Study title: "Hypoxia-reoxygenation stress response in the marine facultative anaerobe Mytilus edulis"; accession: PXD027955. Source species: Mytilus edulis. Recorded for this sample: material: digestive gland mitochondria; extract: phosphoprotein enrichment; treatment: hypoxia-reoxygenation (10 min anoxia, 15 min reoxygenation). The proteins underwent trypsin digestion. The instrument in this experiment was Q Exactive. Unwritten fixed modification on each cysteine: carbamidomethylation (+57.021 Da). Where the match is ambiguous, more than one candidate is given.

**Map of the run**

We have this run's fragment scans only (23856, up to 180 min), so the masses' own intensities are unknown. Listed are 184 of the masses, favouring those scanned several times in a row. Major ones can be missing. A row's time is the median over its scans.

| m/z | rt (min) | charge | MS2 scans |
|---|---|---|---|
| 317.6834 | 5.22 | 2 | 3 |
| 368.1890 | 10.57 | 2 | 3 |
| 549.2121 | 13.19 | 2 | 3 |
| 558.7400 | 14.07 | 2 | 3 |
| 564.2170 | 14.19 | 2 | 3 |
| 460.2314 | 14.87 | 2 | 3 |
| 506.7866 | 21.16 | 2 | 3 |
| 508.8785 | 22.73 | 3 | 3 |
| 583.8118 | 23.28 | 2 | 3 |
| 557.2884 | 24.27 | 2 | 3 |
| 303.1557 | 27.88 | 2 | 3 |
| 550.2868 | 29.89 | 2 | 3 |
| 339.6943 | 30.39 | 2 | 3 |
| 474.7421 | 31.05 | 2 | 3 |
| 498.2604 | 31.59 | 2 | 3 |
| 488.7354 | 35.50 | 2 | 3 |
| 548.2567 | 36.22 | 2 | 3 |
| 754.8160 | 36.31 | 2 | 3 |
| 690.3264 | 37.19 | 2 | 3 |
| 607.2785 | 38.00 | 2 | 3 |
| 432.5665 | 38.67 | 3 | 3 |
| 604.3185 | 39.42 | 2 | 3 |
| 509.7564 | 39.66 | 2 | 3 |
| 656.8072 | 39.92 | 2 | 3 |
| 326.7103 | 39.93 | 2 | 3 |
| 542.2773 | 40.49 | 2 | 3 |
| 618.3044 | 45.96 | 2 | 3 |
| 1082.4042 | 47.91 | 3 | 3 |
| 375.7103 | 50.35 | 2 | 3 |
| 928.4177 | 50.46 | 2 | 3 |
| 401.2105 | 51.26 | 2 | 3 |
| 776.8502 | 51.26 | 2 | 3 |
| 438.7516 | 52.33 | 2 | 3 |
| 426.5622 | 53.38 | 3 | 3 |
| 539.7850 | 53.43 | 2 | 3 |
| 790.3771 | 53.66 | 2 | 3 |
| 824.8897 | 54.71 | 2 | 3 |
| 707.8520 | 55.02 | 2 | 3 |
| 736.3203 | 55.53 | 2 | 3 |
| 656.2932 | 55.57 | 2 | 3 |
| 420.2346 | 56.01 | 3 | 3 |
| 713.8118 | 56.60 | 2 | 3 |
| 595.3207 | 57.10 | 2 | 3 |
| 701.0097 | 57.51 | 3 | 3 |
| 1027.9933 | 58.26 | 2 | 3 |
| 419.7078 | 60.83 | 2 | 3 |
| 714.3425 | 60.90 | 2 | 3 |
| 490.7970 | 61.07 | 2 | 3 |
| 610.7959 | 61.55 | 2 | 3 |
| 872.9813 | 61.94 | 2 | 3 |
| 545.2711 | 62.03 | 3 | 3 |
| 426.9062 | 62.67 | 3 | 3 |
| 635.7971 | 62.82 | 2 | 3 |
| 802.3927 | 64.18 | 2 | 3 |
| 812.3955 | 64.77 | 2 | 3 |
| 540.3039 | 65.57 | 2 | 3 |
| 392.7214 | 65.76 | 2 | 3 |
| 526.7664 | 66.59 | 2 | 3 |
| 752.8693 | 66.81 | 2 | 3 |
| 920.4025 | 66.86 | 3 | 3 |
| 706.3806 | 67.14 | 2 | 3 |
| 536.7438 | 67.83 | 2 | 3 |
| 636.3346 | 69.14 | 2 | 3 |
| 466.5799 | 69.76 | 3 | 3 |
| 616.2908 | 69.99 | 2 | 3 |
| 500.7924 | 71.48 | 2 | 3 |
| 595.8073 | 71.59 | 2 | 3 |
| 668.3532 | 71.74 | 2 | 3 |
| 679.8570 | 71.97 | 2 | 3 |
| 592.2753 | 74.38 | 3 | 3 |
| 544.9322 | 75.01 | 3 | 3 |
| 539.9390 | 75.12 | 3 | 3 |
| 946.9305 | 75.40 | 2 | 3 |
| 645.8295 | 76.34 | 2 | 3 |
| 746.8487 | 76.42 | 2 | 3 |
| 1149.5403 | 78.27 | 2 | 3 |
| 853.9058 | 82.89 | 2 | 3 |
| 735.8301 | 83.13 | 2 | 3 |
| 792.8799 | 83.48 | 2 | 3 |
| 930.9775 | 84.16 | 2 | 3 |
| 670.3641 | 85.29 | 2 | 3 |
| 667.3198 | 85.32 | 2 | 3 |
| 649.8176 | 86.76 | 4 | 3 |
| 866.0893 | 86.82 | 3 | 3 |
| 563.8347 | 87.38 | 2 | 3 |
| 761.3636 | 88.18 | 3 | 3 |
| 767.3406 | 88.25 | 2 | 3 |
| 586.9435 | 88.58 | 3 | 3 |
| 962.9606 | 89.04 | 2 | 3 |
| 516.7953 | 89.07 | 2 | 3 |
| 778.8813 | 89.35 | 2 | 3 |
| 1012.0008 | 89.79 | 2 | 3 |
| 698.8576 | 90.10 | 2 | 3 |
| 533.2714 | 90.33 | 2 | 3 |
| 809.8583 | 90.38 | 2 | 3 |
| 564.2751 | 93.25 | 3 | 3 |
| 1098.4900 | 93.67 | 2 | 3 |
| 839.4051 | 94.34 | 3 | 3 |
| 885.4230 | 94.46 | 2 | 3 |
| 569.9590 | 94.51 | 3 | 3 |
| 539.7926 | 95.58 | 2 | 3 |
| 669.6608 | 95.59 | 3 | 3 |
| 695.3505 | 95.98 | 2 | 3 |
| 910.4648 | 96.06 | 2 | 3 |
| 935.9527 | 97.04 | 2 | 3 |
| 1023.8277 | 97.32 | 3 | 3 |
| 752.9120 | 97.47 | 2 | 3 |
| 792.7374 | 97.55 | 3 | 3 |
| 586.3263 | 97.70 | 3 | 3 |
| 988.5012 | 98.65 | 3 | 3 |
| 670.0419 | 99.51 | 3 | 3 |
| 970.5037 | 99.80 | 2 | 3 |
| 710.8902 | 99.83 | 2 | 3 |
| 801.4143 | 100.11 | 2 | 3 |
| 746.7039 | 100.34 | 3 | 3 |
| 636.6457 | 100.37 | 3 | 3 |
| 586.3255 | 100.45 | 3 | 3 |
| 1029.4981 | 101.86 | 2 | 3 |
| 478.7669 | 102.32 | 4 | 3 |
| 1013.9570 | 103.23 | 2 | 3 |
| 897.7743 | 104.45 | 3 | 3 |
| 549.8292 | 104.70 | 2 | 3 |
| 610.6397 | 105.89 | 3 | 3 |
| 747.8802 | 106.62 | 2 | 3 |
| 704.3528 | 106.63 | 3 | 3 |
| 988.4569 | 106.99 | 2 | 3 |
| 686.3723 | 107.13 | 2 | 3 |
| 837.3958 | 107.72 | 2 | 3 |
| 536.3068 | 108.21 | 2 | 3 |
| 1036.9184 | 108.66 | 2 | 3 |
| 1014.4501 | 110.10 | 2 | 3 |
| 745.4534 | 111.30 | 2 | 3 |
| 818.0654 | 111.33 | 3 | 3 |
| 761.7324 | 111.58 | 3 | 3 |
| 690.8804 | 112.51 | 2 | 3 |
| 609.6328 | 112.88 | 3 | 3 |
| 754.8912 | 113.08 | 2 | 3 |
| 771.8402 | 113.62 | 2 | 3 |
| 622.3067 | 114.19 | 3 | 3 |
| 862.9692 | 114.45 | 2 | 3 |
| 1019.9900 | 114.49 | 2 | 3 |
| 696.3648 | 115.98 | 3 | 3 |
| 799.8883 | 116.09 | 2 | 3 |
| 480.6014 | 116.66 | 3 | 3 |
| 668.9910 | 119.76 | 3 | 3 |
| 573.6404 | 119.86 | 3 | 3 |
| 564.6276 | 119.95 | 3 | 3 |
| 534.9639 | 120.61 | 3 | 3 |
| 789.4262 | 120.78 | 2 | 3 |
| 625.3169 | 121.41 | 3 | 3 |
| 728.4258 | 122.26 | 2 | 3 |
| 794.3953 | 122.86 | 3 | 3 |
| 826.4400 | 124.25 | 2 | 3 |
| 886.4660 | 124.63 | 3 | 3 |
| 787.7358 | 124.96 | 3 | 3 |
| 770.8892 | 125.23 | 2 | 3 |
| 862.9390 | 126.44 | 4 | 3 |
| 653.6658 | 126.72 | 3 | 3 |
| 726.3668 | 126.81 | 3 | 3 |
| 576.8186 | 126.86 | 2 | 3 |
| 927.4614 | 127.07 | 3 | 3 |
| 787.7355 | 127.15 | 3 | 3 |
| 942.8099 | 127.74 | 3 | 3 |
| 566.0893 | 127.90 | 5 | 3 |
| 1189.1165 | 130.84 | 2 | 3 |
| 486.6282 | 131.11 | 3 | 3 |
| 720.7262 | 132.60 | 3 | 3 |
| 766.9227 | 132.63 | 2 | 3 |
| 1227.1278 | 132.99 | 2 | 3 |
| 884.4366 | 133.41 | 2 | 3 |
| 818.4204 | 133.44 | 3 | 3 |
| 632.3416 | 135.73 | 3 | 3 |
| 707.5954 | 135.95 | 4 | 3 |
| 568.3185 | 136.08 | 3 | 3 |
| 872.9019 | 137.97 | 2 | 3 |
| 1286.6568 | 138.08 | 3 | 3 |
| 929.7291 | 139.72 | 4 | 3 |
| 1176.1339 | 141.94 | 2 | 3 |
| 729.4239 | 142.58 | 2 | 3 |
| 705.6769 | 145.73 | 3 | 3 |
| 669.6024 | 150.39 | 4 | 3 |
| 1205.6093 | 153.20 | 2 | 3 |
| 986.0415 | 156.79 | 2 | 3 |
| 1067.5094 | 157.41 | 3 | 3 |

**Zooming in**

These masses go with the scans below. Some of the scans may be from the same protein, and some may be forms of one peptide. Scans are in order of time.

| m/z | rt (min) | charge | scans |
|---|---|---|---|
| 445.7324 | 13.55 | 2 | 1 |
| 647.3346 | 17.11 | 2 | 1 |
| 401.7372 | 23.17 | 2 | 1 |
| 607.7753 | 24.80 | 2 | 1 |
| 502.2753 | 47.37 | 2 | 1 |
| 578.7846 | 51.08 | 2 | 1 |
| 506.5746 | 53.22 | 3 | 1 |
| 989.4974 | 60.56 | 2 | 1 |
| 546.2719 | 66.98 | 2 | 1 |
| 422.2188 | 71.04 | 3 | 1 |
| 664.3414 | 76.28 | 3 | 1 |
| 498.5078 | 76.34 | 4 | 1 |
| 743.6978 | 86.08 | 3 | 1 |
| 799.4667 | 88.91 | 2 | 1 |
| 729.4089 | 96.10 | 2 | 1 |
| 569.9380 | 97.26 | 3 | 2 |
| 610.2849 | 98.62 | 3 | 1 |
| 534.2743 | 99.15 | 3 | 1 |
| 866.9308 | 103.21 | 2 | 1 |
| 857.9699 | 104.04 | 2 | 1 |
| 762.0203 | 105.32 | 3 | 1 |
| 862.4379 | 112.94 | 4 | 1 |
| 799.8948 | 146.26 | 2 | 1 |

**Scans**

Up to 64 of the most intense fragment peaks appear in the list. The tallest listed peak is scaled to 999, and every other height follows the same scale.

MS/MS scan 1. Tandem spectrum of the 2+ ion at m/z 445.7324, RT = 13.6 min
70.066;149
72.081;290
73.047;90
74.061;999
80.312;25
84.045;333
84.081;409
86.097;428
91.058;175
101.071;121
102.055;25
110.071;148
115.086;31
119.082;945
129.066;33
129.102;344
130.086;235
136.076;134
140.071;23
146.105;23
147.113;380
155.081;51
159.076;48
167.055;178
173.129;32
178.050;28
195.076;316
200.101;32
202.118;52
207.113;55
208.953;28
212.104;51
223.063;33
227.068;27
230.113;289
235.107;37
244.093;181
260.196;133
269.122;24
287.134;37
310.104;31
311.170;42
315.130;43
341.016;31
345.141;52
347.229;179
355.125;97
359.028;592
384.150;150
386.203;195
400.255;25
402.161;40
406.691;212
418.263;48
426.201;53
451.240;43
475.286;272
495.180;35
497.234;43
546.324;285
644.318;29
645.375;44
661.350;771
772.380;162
Ions assigned: 147.113 -> y1, 260.196 -> y2, 347.229 -> y3, 418.263 -> y4, 475.286 -> y5, 546.324 -> y6, 661.350 -> y7, 230.113 -> b2, 345.141 -> b3, 129.102 -> y1-H2O, 130.086 -> y1-NH3, 400.255 -> y4-H2O, 644.318 -> y7-NH3, 772.380 -> y8-NH3, 386.203 -> y8-H2O(2+), 212.104 -> b2-H2O, 74.061 -> a1, 202.118 -> a2, 129.066 -> int(AG), 159.076 -> int(AS), 200.101 -> int(AGA), 244.093 -> int(QD), 287.134 -> int(AGAS), 315.130 -> int(QDA), 84.045 -> immonium Q-NH3, 84.081 -> immonium K-NH3, 86.097 -> immonium L/I, 101.071 -> immonium Q
Assignment: TQDAGASIK
Assignment confidence: near certain

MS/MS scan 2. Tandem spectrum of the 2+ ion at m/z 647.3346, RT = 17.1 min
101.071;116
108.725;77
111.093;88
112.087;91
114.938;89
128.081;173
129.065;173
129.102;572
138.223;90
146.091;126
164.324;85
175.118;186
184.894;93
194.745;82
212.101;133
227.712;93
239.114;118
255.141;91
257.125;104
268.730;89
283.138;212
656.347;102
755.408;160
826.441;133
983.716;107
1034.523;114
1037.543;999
Ions assigned: 175.118 -> y1, 656.347 -> y5, 755.408 -> y6, 826.441 -> y7, 1037.543 -> y9, 257.125 -> b2, 255.141 -> y2-NH3, 239.114 -> b2-H2O, 101.071 -> a1, 212.101 -> int(PN), 283.138 -> int(PNA), 112.087 -> immonium R-NH3
Assignment: QQPNAVQQQPR
Assignment confidence: near certain

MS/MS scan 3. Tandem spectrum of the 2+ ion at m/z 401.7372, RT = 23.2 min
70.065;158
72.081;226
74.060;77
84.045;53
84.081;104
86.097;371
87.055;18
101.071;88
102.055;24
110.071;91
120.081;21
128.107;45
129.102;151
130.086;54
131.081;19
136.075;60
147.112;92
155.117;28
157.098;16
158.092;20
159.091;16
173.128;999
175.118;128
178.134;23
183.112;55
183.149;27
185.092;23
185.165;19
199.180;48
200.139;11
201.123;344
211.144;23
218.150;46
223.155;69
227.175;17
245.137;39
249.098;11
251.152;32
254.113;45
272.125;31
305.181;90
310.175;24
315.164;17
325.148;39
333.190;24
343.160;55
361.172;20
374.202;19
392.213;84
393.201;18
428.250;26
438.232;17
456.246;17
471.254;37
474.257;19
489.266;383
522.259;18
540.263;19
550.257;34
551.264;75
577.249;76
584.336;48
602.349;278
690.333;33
Ions assigned: 147.112 -> y1, 218.150 -> y2, 305.181 -> y3, 392.213 -> y4, 489.266 -> y5, 245.137 -> y5(2+), 602.349 -> y6, 201.123 -> b2, 129.102 -> y1-H2O, 130.086 -> y1-NH3, 200.139 -> y2-H2O, 374.202 -> y4-H2O, 471.254 -> y5-H2O, 584.336 -> y6-H2O, 183.112 -> b2-H2O, 74.060 -> a1, 173.128 -> a2, 157.098 -> int(PS-CO), 183.149 -> int(LP-CO), 185.092 -> int(PS), 211.144 -> int(LP), 254.113 -> int(PSS-H2O), 272.125 -> int(PSS), 343.160 -> int(PSSA), 70.065 -> immonium P, 72.081 -> immonium V, 84.081 -> immonium K-NH3, 86.097 -> immonium L/I
Assignment: TVLPSSAK
Assignment confidence: near certain

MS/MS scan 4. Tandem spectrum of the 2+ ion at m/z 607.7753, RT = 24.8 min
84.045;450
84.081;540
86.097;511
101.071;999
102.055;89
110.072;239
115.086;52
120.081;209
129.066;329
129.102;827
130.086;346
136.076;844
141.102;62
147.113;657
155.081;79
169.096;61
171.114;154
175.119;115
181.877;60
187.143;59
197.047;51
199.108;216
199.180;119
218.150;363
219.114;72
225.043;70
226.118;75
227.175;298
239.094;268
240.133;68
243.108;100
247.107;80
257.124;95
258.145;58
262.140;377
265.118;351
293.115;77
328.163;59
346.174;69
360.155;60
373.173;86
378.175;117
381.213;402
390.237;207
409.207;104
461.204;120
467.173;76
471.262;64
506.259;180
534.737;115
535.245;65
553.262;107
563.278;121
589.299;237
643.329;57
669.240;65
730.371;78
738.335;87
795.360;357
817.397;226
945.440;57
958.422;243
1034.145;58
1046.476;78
Ions assigned: 147.113 -> y1, 262.140 -> y2, 553.262 -> y4, 738.335 -> y6, 795.360 -> y7, 958.422 -> y8, 129.066 -> b2, 257.124 -> b3, 129.102 -> y1-H2O, 130.086 -> y1-NH3, 373.173 -> y3-NH3, 535.245 -> y4-H2O, 534.737 -> y9-H2O(2+), 101.071 -> a2, 243.108 -> int(GGQ), 84.045 -> immonium Q-NH3, 84.081 -> immonium K-NH3, 136.076 -> immonium Y
Assignment: GAQYGGQYQDK
Assignment confidence: near certain

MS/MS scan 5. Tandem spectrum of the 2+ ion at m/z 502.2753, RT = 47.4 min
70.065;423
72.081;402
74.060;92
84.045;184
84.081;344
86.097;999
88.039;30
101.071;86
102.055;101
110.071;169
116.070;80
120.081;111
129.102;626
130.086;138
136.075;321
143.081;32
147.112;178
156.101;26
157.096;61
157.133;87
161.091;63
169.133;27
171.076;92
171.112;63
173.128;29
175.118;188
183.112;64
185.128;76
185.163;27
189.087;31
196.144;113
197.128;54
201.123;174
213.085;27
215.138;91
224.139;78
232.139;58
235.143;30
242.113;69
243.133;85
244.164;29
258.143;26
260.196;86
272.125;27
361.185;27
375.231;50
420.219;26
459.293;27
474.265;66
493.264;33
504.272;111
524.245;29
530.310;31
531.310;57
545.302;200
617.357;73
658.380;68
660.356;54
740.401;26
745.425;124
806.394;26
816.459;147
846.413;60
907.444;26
Ions assigned: 147.112 -> y1, 260.196 -> y2, 375.231 -> y3, 617.357 -> y5, 258.143 -> b2, 129.102 -> y1-H2O, 130.086 -> y1-NH3, 242.113 -> b4-H2O(2+), 420.219 -> b7-H2O(2+), 493.264 -> precursor-H2O(2+), 84.045 -> immonium E-H2O, 84.081 -> immonium K-NH3, 86.097 -> immonium L/I, 88.039 -> immonium D, 102.055 -> immonium E
Assignment: KEENKDLK
Assignment confidence: toss-up

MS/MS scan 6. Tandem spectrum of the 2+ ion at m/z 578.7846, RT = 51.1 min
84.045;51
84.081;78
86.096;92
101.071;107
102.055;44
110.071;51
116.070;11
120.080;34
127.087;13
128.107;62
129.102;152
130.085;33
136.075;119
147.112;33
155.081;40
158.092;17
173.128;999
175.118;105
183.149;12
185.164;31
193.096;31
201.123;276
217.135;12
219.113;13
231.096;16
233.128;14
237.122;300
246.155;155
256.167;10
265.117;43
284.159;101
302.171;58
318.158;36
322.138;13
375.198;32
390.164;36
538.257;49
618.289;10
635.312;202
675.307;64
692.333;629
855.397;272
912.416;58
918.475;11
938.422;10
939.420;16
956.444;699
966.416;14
Ions assigned: 175.118 -> y1, 246.155 -> y2, 375.198 -> y3, 538.257 -> y4, 635.312 -> y5, 318.158 -> y5(2+), 692.333 -> y6, 855.397 -> y7, 956.444 -> y8, 201.123 -> b2, 302.171 -> b3, 158.092 -> y1-NH3, 618.289 -> y5-NH3, 675.307 -> y6-NH3, 939.420 -> y8-NH3, 284.159 -> b3-H2O, 173.128 -> a2, 127.087 -> int(GP-CO), 155.081 -> int(GP), 237.122 -> int(TY-CO), 265.117 -> int(TY), 322.138 -> int(TYG), 390.164 -> int(PYE), 84.045 -> immonium E-H2O, 102.055 -> immonium E, 136.075 -> immonium Y
Assignment: TVTYGPYEAR
Assignment confidence: near certain

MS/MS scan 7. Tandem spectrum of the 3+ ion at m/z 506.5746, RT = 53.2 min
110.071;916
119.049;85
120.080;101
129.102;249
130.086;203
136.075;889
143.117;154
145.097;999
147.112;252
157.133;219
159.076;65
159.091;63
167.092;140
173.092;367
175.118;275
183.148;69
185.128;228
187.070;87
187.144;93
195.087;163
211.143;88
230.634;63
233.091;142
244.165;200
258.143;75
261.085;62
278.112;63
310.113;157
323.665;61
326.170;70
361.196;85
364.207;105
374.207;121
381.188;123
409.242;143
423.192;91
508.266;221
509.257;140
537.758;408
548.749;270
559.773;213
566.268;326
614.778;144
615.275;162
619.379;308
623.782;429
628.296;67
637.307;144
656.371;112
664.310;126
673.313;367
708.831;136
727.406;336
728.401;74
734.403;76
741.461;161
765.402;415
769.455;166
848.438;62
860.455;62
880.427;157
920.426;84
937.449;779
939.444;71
Ions assigned: 175.118 -> y1, 361.196 -> y2, 508.266 -> y3, 637.307 -> y4, 765.402 -> y5, 880.427 -> y6, 937.449 -> y7, 537.758 -> y8(2+), 566.268 -> y9(2+), 623.782 -> y10(2+), 673.313 -> y11(2+), 708.831 -> y12(2+), 173.092 -> b2, 920.426 -> y7-NH3, 614.778 -> y10-H2O(2+), 664.310 -> y11-H2O(2+), 145.097 -> a2, 244.165 -> a3, 167.092 -> int(GH-CO), 195.087 -> int(GH), 258.143 -> int(KE), 310.113 -> int(DGH), 110.071 -> immonium H, 120.080 -> immonium F, 159.091 -> immonium W, 615.275 -> y10-H2O(2+) M+1
Assignment: TAVDGHGDKEFWR
Assignment confidence: near certain

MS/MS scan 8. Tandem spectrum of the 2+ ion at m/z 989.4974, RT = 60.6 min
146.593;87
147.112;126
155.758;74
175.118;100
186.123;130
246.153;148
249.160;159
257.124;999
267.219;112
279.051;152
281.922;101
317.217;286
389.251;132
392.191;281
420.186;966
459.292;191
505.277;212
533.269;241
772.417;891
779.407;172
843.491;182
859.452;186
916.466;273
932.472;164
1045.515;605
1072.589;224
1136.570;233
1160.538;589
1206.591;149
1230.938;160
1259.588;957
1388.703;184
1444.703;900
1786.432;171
Ions assigned: nothing assigned
Assignment: unidentified

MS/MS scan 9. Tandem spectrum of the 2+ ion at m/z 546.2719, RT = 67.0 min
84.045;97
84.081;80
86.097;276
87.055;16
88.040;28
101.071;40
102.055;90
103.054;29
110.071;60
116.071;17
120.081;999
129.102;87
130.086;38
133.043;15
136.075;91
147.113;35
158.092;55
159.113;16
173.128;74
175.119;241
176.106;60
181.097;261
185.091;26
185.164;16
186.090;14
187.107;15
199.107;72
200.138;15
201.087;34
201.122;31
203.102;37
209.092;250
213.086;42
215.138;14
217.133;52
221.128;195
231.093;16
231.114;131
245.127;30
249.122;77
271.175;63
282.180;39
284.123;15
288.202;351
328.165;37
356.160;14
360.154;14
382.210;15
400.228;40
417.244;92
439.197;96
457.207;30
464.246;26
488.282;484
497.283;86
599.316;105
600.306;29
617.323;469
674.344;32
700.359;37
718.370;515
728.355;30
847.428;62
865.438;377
Ions assigned: 175.119 -> y1, 288.202 -> y2, 417.244 -> y3, 488.282 -> y4, 617.323 -> y5, 718.370 -> y6, 865.438 -> y7, 158.092 -> y1-NH3, 271.175 -> y2-NH3, 599.316 -> y5-H2O, 700.359 -> y6-H2O, 847.428 -> y7-H2O, 209.092 -> b2-H2O, 356.160 -> b3-H2O, 457.207 -> b4-H2O, 102.055 -> a1, 199.107 -> a2, 201.087 -> int(EA), 217.133 -> int(PF-CO), 221.128 -> int(FT-CO), 231.114 -> int(FT-H2O), 245.127 -> int(PF), 249.122 -> int(FT), 84.045 -> immonium E-H2O, 86.097 -> immonium L/I, 120.081 -> immonium F
Assignment: EPFTEAELR
Assignment confidence: near certain

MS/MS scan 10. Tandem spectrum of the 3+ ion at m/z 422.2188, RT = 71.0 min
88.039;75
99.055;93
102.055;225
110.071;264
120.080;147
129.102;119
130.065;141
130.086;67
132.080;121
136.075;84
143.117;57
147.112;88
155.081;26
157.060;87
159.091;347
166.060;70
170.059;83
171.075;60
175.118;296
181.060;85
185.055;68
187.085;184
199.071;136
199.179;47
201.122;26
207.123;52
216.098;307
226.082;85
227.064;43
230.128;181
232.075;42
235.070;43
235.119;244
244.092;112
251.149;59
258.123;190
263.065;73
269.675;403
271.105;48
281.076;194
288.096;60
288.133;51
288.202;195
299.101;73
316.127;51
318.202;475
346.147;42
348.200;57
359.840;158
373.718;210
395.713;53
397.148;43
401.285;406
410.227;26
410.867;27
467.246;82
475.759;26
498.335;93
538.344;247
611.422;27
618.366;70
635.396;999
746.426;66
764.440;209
Ions assigned: 175.118 -> y1, 288.202 -> y2, 401.285 -> y3, 538.344 -> y4, 269.675 -> y4(2+), 635.396 -> y5, 318.202 -> y5(2+), 764.440 -> y6, 475.759 -> y7(2+), 244.092 -> b2, 618.366 -> y5-NH3, 746.426 -> y6-H2O, 373.718 -> y6-H2O(2+), 467.246 -> y7-NH3(2+), 226.082 -> b2-H2O, 227.064 -> b2-NH3, 216.098 -> a2, 207.123 -> int(PH-CO), 230.128 -> int(AW-CO), 235.119 -> int(PH), 251.149 -> int(HL), 258.123 -> int(AW), 288.133 -> int(WE-CO), 316.127 -> int(WE), 348.200 -> int(PHL), 102.055 -> immonium E, 110.071 -> immonium H, 159.091 -> immonium W
Assignment: NEAWEPHLIR
Assignment confidence: near certain

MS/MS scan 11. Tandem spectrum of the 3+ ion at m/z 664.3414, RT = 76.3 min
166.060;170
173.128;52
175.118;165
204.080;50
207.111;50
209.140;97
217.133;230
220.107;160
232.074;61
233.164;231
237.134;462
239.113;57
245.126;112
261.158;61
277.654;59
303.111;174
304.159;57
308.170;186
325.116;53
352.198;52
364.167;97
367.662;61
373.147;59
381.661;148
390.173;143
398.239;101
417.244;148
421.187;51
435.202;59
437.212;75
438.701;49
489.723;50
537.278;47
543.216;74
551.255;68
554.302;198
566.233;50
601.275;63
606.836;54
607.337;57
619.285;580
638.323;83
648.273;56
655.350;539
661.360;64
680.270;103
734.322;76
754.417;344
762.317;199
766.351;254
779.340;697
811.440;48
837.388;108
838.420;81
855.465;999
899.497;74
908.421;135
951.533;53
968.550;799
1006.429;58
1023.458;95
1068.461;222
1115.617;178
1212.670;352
Ions assigned: 175.118 -> y1, 304.159 -> y2, 417.244 -> y3, 554.302 -> y4, 277.654 -> y4(2+), 655.350 -> y5, 754.417 -> y6, 855.465 -> y7, 968.550 -> y8, 1115.617 -> y9, 1212.670 -> y10, 606.836 -> y10(2+), 237.134 -> b2, 308.170 -> b3, 437.212 -> b4, 551.255 -> b5, 779.340 -> b7, 390.173 -> b7(2+), 438.701 -> b8(2+), 1023.458 -> b9, 537.278 -> y4-NH3, 638.323 -> y5-NH3, 648.273 -> b6-NH3, 762.317 -> b7-NH3, 381.661 -> b7-NH3(2+), 1006.429 -> b9-NH3, 209.140 -> a2, 217.133 -> int(PF-CO), 239.113 -> int(TH), 245.126 -> int(PF), 352.198 -> int(THL), 607.337 -> y10(2+) M+1
Assignment: VHAENNNPFLTVTHLER
Assignment confidence: near certain
Probable co-eluting peptide: FICAAFPSACGK, charge 2, m/z 664.81; its peaks: 261.158 -> b2, 421.187 -> b3, 435.202 -> y4, 619.285 -> y6, 766.351 -> y7, 837.388 -> y8, 908.421 -> y9, 1068.461 -> y10

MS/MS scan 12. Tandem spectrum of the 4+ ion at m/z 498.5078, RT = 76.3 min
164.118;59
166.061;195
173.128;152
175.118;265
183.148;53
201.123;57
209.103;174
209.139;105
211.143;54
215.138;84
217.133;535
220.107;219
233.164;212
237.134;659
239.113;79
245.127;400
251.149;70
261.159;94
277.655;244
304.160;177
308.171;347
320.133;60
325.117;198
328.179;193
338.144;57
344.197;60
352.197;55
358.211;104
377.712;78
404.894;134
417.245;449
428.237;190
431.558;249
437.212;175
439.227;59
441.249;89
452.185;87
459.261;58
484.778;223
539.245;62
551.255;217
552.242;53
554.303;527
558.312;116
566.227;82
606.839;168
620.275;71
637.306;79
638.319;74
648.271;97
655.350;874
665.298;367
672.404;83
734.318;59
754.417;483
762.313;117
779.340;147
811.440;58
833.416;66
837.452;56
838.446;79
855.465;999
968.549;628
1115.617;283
The same neutral mass as scan 11, at another charge and at about the same time. Shared peaks include scan 11's y4, y4(2+), y5, y6, y7, y8, y9 and y10(2+).
Ions assigned: 175.118 -> y1, 304.160 -> y2, 417.245 -> y3, 554.303 -> y4, 277.655 -> y4(2+), 655.350 -> y5, 328.179 -> y5(2+), 754.417 -> y6, 377.712 -> y6(2+), 855.465 -> y7, 428.237 -> y7(2+), 968.549 -> y8, 484.778 -> y8(2+), 1115.617 -> y9, 558.312 -> y9(2+), 606.839 -> y10(2+), 404.894 -> y10(3+), 237.134 -> b2, 308.171 -> b3, 437.212 -> b4, 551.255 -> b5, 665.298 -> b6, 779.340 -> b7, 638.319 -> y5-NH3, 837.452 -> y7-H2O, 838.446 -> y7-NH3, 833.416 -> y14-H2O(2+), 648.271 -> b6-NH3, 762.313 -> b7-NH3, 209.139 -> a2, 637.306 -> a6, 173.128 -> int(TV-CO), 201.123 -> int(TV), 209.103 -> int(HA), 215.138 -> int(LT), 217.133 -> int(PF-CO), 233.164 -> int(FL-CO), 239.113 -> int(TH), 245.127 -> int(PF), 251.149 -> int(HL), 261.159 -> int(FL), 320.133 -> int(HAE-H2O), 338.144 -> int(HAE), 352.197 -> int(THL), 358.211 -> int(PFL), 439.227 -> int(TVTH), 452.185 -> int(HAEN), 459.261 -> int(PFLT)
Assignment: VHAENNNPFLTVTHLER
Assignment confidence: near certain

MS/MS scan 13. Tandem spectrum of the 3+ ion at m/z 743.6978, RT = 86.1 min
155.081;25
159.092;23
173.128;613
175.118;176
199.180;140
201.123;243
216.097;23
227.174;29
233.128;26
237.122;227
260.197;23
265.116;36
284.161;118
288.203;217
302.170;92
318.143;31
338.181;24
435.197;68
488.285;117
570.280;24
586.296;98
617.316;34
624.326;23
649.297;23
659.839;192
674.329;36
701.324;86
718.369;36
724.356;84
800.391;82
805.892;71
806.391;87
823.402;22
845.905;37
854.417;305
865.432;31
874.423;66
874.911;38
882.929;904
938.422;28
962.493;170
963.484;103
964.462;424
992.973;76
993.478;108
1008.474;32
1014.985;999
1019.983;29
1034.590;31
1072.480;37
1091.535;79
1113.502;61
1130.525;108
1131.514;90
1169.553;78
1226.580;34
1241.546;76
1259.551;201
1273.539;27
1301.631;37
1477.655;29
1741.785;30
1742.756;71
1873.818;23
Relative to scan 6, this peptide measures about 1072.52 Da heavier. The peaks in common include that scan's b2, b3 and y1. Moved by the same mass, divided by the ion's charge: scan 6's y5(2+) to 854.417 (y14(2+) here).
Ions assigned: 175.118 -> y1, 288.203 -> y2, 488.285 -> y4, 718.369 -> y6, 865.432 -> y7, 962.493 -> y8, 1091.535 -> y9, 624.326 -> y10(2+), 659.839 -> y11(2+), 724.356 -> y12(2+), 805.892 -> y13(2+), 854.417 -> y14(2+), 882.929 -> y15(2+), 964.462 -> y16(2+), 1014.985 -> y17(2+), 201.123 -> b2, 302.170 -> b3, 845.905 -> y14-NH3(2+), 874.423 -> y15-NH3(2+), 284.161 -> b3-H2O, 173.128 -> a2, 155.081 -> int(GP), 237.122 -> int(TY-CO), 265.116 -> int(TY), 318.143 -> int(YGP), 806.391 -> y13(2+) M+1
Assignment: TVTYGPYEAREPFTEAELR
Assignment confidence: near certain

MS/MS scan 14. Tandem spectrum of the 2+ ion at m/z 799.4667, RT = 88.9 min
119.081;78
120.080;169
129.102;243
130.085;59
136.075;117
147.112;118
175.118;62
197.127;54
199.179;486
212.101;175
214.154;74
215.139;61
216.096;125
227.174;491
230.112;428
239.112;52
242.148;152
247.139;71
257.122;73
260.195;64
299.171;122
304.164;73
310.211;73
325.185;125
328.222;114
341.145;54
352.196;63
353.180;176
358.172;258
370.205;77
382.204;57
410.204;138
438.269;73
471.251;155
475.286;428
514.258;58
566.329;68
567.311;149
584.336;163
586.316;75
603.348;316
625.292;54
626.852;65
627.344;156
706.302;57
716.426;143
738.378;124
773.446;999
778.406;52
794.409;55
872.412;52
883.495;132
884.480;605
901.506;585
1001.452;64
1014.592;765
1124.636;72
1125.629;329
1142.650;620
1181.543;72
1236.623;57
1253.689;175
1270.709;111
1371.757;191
Ions assigned: 147.112 -> y1, 260.195 -> y2, 475.286 -> y4, 603.348 -> y5, 716.426 -> y6, 773.446 -> y7, 901.506 -> y8, 1014.592 -> y9, 1142.650 -> y10, 1270.709 -> y11, 1371.757 -> y12, 227.174 -> b2, 328.222 -> b3, 584.336 -> b5, 129.102 -> y1-H2O, 130.085 -> y1-NH3, 586.316 -> y5-NH3, 883.495 -> y8-H2O, 884.480 -> y8-NH3, 1124.636 -> y10-H2O, 1125.629 -> y10-NH3, 1253.689 -> y11-NH3, 626.852 -> y11-H2O(2+), 627.344 -> y11-NH3(2+), 310.211 -> b3-H2O, 438.269 -> b4-H2O, 566.329 -> b5-H2O, 567.311 -> b5-NH3, 199.179 -> a2, 197.127 -> int(LT-H2O), 212.101 -> int(TQ-H2O), 214.154 -> int(QI-CO), 215.139 -> int(LT), 216.096 -> int(QS), 230.112 -> int(TQ), 242.148 -> int(QI), 257.122 -> int(QQ), 299.171 -> int(IQG), 358.172 -> int(TQQ), 370.205 -> int(QQI), 471.251 -> int(LTQQ)
Assignment: LLTQQIQGLQSQLK
Assignment confidence: near certain

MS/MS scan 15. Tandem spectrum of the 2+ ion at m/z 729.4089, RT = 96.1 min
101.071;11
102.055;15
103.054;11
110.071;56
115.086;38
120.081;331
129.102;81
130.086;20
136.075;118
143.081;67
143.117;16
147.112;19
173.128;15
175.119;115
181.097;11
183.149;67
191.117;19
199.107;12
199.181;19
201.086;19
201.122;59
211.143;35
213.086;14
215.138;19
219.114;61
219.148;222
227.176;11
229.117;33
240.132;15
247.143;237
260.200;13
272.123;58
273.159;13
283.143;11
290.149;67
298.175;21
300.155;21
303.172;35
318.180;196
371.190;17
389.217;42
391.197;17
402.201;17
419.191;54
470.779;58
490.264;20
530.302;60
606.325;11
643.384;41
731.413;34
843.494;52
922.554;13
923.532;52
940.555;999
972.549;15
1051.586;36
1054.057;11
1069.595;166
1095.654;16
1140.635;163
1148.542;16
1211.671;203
Ions assigned: 175.119 -> y1, 530.302 -> y4, 643.384 -> y5, 843.494 -> y7, 940.555 -> y8, 470.779 -> y8(2+), 1069.595 -> y9, 1140.635 -> y10, 1211.671 -> y11, 247.143 -> b2, 318.180 -> b3, 389.217 -> b4, 923.532 -> y8-NH3, 1051.586 -> y9-H2O, 219.148 -> a2, 115.086 -> int(AA-CO), 143.081 -> int(AA), 173.128 -> int(LS-CO), 183.149 -> int(PL-CO), 191.117 -> int(FA-CO), 201.086 -> int(AE), 201.122 -> int(LS), 211.143 -> int(PL), 219.114 -> int(FA), 272.123 -> int(AAE), 290.149 -> int(FAA), 298.175 -> int(PLS), 419.191 -> int(FAAE), 101.071 -> immonium Q, 102.055 -> immonium E, 120.081 -> immonium F
Assignment: VFAAEPLSINLQR
Assignment confidence: near certain

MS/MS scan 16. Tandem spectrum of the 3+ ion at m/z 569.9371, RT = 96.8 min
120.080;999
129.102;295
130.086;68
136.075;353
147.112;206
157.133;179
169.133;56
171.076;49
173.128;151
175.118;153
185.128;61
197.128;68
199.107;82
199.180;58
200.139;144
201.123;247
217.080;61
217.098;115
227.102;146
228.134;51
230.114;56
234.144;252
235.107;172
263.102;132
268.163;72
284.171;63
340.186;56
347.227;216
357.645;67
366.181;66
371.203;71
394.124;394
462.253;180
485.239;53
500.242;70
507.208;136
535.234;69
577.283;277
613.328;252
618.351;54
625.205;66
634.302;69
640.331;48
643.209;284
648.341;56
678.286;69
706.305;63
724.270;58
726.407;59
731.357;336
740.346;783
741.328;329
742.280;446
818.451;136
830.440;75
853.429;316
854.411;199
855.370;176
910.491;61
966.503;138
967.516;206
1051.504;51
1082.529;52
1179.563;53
Ions assigned: 147.112 -> y1, 234.144 -> y2, 535.234 -> y5, 634.302 -> y6, 731.357 -> y7, 366.181 -> y7(2+), 217.080 -> b2, 129.102 -> y1-H2O, 130.086 -> y1-NH3, 120.080 -> immonium F
Assignment: ESDGSFAAIVPVDEGSK
Assignment confidence: very likely
Probable co-eluting peptide: DNGM(+15.99)HAVIIYDDLSK, charge 3, m/z 569.61; its peaks: 347.227 -> y3, 462.253 -> y4, 577.283 -> y5, 740.346 -> y6, 853.429 -> y7

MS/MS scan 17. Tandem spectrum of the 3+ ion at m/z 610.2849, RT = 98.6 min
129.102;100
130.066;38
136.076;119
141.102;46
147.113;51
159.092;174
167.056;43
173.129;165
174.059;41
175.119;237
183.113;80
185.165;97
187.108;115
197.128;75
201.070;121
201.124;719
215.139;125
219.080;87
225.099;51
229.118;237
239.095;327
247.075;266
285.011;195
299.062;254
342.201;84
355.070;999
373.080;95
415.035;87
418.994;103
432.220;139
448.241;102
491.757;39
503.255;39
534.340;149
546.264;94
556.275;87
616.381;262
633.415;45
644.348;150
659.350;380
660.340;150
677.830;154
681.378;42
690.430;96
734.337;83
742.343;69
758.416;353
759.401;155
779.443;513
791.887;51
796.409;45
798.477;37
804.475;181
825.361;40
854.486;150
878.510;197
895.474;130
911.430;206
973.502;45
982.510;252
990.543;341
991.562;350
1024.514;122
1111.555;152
Ions assigned: 175.119 -> y1, 432.220 -> y4, 546.264 -> y5, 659.350 -> y6, 758.416 -> y7, 895.474 -> y8, 448.241 -> y8(2+), 982.510 -> y9, 491.757 -> y9(2+), 1111.555 -> y10, 556.275 -> y10(2+), 677.830 -> y12(2+), 791.887 -> y14(2+), 247.075 -> b2, 219.080 -> a2, 159.092 -> immonium W
Assignment: MDVEGWESHVLNGAER
Assignment confidence: very likely

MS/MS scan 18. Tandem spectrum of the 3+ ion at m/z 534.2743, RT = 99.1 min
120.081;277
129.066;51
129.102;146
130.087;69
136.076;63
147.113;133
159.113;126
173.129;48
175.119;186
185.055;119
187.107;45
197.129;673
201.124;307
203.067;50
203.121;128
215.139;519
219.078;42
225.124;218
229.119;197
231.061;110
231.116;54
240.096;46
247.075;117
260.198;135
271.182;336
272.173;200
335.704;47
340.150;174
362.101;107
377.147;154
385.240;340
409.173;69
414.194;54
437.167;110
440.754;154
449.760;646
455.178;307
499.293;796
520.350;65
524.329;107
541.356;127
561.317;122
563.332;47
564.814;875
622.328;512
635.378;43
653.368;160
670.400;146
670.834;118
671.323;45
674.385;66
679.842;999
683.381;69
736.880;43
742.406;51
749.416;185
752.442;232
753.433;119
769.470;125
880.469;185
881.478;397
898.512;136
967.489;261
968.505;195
Ions assigned: 175.119 -> y1, 272.173 -> y2, 541.356 -> y4, 271.182 -> y4(2+), 670.400 -> y5, 335.704 -> y5(2+), 769.470 -> y6, 385.240 -> y6(2+), 898.512 -> y7, 449.760 -> y7(2+), 499.293 -> y8(2+), 564.814 -> y9(2+), 622.328 -> y10(2+), 679.842 -> y11(2+), 524.329 -> y4-NH3, 653.368 -> y5-NH3, 752.442 -> y6-NH3, 881.478 -> y7-NH3, 440.754 -> y7-H2O(2+), 670.834 -> y11-H2O(2+), 671.323 -> y11-NH3(2+), 225.124 -> b2-H2O, 340.150 -> b3-H2O, 455.178 -> b4-H2O, 215.139 -> a2, 201.124 -> int(LD-CO), 203.067 -> int(DD-CO), 203.121 -> int(MV-CO), 219.078 -> int(DM-CO), 229.119 -> int(LD), 231.061 -> int(DD), 231.116 -> int(MV), 247.075 -> int(DM), 362.101 -> int(DDM)
Assignment: ELDDMVEVELRPR
Assignment confidence: very likely

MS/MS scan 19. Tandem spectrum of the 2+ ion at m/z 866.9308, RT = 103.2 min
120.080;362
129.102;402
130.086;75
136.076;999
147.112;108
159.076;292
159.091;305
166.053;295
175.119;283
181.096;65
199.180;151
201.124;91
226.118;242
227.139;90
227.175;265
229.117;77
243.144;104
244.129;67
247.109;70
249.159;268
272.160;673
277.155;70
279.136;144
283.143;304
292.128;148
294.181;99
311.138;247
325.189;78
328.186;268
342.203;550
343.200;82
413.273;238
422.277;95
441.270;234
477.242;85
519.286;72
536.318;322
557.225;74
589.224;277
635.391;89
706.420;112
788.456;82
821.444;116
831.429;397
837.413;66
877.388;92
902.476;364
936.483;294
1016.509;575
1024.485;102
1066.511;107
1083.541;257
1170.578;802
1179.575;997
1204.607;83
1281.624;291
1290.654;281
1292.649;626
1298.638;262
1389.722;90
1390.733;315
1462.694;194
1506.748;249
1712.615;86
Ions assigned: 147.112 -> y1, 294.181 -> y2, 422.277 -> y3, 536.318 -> y4, 635.391 -> y5, 706.420 -> y6, 821.444 -> y7, 936.483 -> y8, 1083.541 -> y9, 1170.578 -> y10, 1298.638 -> y11, 159.076 -> b2, 272.160 -> b3, 129.102 -> y1-H2O, 130.086 -> y1-NH3, 277.155 -> y2-NH3, 519.286 -> y4-NH3, 1066.511 -> y9-NH3, 1281.624 -> y11-NH3, 120.080 -> immonium F, 136.076 -> immonium Y
Assignment: SALYQSFDDAVNKFK
Assignment confidence: near certain

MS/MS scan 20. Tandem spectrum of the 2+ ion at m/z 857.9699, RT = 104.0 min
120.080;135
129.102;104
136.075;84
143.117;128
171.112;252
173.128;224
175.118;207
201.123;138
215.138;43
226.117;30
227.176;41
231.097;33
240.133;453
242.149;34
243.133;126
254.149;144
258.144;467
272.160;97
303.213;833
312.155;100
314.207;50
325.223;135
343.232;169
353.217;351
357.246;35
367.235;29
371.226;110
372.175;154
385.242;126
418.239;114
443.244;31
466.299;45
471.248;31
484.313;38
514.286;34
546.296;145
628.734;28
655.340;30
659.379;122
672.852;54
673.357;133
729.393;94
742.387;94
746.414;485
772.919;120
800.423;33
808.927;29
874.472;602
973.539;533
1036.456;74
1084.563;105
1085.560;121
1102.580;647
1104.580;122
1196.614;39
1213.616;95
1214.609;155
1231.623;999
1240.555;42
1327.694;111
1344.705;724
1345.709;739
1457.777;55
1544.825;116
Ions assigned: 175.118 -> y1, 303.213 -> y2, 418.239 -> y3, 546.296 -> y4, 659.379 -> y5, 746.414 -> y6, 874.472 -> y7, 973.539 -> y8, 1102.580 -> y9, 1231.623 -> y10, 1344.705 -> y11, 672.852 -> y11(2+), 1457.777 -> y12, 729.393 -> y12(2+), 1544.825 -> y13, 772.919 -> y13(2+), 171.112 -> b2, 258.144 -> b3, 371.226 -> b4, 484.313 -> b5, 742.387 -> b7, 1084.563 -> y9-H2O, 1085.560 -> y9-NH3, 1213.616 -> y10-H2O, 1214.609 -> y10-NH3, 1327.694 -> y11-NH3, 240.133 -> b3-H2O, 353.217 -> b4-H2O, 466.299 -> b5-H2O, 143.117 -> a2, 343.232 -> a4, 173.128 -> int(SI-CO), 201.123 -> int(SI), 215.138 -> int(LE-CO), 227.176 -> int(IL), 242.149 -> int(LQ), 243.133 -> int(LE), 254.149 -> int(ASI-H2O), 272.160 -> int(ASI), 314.207 -> int(SIL), 372.175 -> int(LEE), 385.242 -> int(ASIL), 1345.709 -> y11 M+1
Assignment: VASILEEVQSLQDKR
Assignment confidence: near certain

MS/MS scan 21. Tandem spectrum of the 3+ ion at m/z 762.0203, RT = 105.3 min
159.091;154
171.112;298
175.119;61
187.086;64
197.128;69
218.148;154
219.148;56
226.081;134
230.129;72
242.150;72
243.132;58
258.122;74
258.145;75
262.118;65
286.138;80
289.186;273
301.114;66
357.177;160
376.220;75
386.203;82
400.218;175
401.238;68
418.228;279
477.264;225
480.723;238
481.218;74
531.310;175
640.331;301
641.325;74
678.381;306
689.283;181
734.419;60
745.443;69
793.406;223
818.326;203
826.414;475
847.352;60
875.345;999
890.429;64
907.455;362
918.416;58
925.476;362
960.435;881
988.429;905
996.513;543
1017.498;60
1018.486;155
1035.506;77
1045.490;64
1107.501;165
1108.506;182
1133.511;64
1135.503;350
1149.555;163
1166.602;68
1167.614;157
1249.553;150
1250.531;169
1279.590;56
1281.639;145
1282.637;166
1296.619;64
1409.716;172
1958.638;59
Ions assigned: 218.148 -> y2, 289.186 -> y3, 418.228 -> y4, 531.310 -> y5, 678.381 -> y6, 793.406 -> y7, 907.455 -> y8, 1035.506 -> y9, 1149.555 -> y10, 1296.619 -> y11, 1409.716 -> y12, 258.122 -> b2, 689.283 -> b5, 818.326 -> b6, 875.345 -> b7, 988.429 -> b8, 1135.503 -> b9, 1249.553 -> b10, 400.218 -> y4-H2O, 890.429 -> y8-NH3, 1017.498 -> y9-H2O, 1018.486 -> y9-NH3, 1279.590 -> y11-NH3, 230.129 -> a2, 847.352 -> a7, 960.435 -> a8, 1107.501 -> a9, 171.112 -> int(GI), 243.132 -> int(LE), 262.118 -> int(FN), 159.091 -> immonium W, 1108.506 -> a9 M+1
Assignment: AWCRDEGIFNQNDFLEAAK
Assignment confidence: near certain

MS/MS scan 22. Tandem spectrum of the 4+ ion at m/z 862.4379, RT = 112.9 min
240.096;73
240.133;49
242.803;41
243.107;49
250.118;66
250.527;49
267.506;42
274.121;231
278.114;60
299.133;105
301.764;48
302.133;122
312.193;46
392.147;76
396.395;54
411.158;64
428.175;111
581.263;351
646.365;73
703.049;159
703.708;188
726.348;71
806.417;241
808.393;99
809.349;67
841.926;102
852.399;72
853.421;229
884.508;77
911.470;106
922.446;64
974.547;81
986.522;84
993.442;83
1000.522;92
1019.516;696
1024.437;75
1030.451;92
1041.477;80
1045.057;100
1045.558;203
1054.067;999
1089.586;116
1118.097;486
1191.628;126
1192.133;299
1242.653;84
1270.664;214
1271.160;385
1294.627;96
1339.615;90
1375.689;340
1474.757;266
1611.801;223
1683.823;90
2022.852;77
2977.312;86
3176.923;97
Ions assigned: 581.263 -> y5, 922.446 -> y8, 1019.516 -> y9, 1375.689 -> y12, 1474.757 -> y13, 1611.801 -> y14, 806.417 -> y14(2+), 841.926 -> y15(2+), 1054.067 -> y19(2+), 703.049 -> y19(3+), 1089.586 -> y20(2+), 1118.097 -> y21(2+), 1191.628 -> y22(2+), 1270.664 -> y24(2+), 1045.057 -> y19-H2O(2+), 1045.558 -> y19-NH3(2+), 299.133 -> b3-H2O, 428.175 -> b4-H2O, 726.348 -> b7-H2O, 250.118 -> int(NY-CO), 278.114 -> int(NY), 302.133 -> int(TEA), 312.193 -> int(PTI), 1192.133 -> y22(2+) M+1, 1271.160 -> y24(2+) M+1
Assignment: NTTEALNYGTFGAPTIIAHVNNKPELVFGSDR
Assignment confidence: very likely

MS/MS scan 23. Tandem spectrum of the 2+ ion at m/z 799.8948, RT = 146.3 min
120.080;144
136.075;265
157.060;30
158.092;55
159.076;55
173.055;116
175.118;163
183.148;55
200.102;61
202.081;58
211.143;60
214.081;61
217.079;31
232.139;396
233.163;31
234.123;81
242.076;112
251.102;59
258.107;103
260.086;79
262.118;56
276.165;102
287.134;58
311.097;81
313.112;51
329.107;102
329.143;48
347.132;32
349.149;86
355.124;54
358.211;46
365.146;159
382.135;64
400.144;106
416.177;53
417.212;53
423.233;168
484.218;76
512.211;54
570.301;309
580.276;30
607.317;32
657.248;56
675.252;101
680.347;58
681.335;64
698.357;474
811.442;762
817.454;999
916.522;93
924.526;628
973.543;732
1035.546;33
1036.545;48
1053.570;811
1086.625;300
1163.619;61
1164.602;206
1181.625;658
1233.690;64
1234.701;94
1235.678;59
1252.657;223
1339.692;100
Ions assigned: 175.118 -> y1, 276.165 -> y2, 423.233 -> y3, 570.301 -> y4, 698.357 -> y5, 811.442 -> y6, 924.526 -> y7, 1053.570 -> y8, 1181.625 -> y9, 1252.657 -> y10, 1339.692 -> y11, 173.055 -> b2, 260.086 -> b3, 675.252 -> b7, 158.092 -> y1-NH3, 680.347 -> y5-H2O, 681.335 -> y5-NH3, 1036.545 -> y8-NH3, 1163.619 -> y9-H2O, 1164.602 -> y9-NH3, 242.076 -> b3-H2O, 329.107 -> b4-H2O, 400.144 -> b5-H2O, 657.248 -> b7-H2O, 159.076 -> int(SA), 200.102 -> int(AQ), 258.107 -> int(QE), 287.134 -> int(SAQ), 329.143 -> int(AQE), 416.177 -> int(SAQE), 120.080 -> immonium F
Assignment: DGSSAQEIIQFFTR
Assignment confidence: near certain

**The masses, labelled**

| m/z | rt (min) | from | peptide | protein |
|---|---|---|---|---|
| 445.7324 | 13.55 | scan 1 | TQDAGASIK | Dolichyl-diphosphooligosaccharide--protein glycosyltransferase subunit 1 (A0A8S3R481) |
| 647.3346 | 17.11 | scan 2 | QQPNAVQQQPR | Methyltransferase FkbM domain-containing protein (A0A8S3TIX9) |
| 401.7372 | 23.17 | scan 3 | TVLPSSAK | Dolichyl-diphosphooligosaccharide--protein glycosyltransferase subunit 1 (A0A8S3R481) |
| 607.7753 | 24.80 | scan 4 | GAQYGGQYQDK | Methyltransferase FkbM domain-containing protein (A0A8S3TIX9) |
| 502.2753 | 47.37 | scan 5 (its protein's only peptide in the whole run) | KEENKDLK (uncertain) | Poly [ADP-ribose] polymerase (A0A8S3U942), if the peptide is right (rests on one peptide) |
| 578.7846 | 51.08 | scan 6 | TVTYGPYEAR | Dolichyl-diphosphooligosaccharide--protein glycosyltransferase subunit 1 (A0A8S3R481) |
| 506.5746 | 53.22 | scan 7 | TAVDGHGDKEFWR | Dolichyl-diphosphooligosaccharide--protein glycosyltransferase subunit 1 (A0A8S3R481) |
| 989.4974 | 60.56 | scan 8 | not assigned | - |
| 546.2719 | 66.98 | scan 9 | EPFTEAELR | Dolichyl-diphosphooligosaccharide--protein glycosyltransferase subunit 1 (A0A8S3R481) |
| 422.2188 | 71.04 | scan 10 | NEAWEPHLIR | Methyltransferase FkbM domain-containing protein (A0A8S3TIX9) |
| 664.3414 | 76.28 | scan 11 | VHAENNNPFLTVTHLER | Dolichyl-diphosphooligosaccharide--protein glycosyltransferase subunit 1 (A0A8S3R481) |
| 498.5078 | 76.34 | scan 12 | VHAENNNPFLTVTHLER | Dolichyl-diphosphooligosaccharide--protein glycosyltransferase subunit 1 (A0A8S3R481) |
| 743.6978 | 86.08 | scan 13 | TVTYGPYEAREPFTEAELR | Dolichyl-diphosphooligosaccharide--protein glycosyltransferase subunit 1 (A0A8S3R481) |
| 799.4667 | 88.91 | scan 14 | LLTQQIQGLQSQLK | Dolichyl-diphosphooligosaccharide--protein glycosyltransferase subunit 1 (A0A8S3R481) |
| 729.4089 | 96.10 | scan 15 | VFAAEPLSINLQR | Methyltransferase FkbM domain-containing protein (A0A8S3TIX9) |
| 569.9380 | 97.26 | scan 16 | ESDGSFAAIVPVDEGSK | GRIN (A0A8S3TM85) |
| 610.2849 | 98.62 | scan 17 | MDVEGWESHVLNGAER | Methyltransferase FkbM domain-containing protein (A0A8S3TIX9) |
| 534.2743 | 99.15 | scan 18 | ELDDMVEVELRPR | Dolichyl-diphosphooligosaccharide--protein glycosyltransferase subunit 1 (A0A8S3R481) |
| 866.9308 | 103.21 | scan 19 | SALYQSFDDAVNKFK | Dolichyl-diphosphooligosaccharide--protein glycosyltransferase subunit 1 (A0A8S3R481) |
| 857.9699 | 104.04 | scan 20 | VASILEEVQSLQDKR | Dolichyl-diphosphooligosaccharide--protein glycosyltransferase subunit 1 (A0A8S3R481) |
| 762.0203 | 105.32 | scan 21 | AWCRDEGIFNQNDFLEAAK | Glutathione S-transferase kappa (A0A8S3UEG8) |
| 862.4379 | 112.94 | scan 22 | NTTEALNYGTFGAPTIIAHVNNKPELVFGSDR | Glutathione S-transferase kappa (A0A8S3UEG8) |
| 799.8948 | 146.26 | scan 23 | DGSSAQEIIQFFTR | Methyltransferase FkbM domain-containing protein (A0A8S3TIX9) |

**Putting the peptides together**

- Scans 1, 3, 6, 7, 9, 11, 12, 13, 14, 18, 19 and 20: 11 peptides of Dolichyl-diphosphooligosaccharide--protein glycosyltransferase subunit 1 (MEDL_18296, A0A8S3R481). These scans cover residues 652-664, 733-768, 805-813, 817-824, 842-854, 1010-1039 and 1060-1073 of its 1088 residues.
- Scans 2, 4, 10, 15, 17 and 23: 6 peptides of Methyltransferase FkbM domain-containing protein (MEDL_46342, A0A8S3TIX9). These scans cover residues 304-319, 574-584, 942-955, 1009-1019, 1152-1161 and 1196-1208 of its 1669 residues.
- Scans 21 and 22: 2 peptides of Glutathione S-transferase kappa (MEDL_56366, A0A8S3UEG8). These scans cover residues 134-152 and 180-211 of its 235 residues.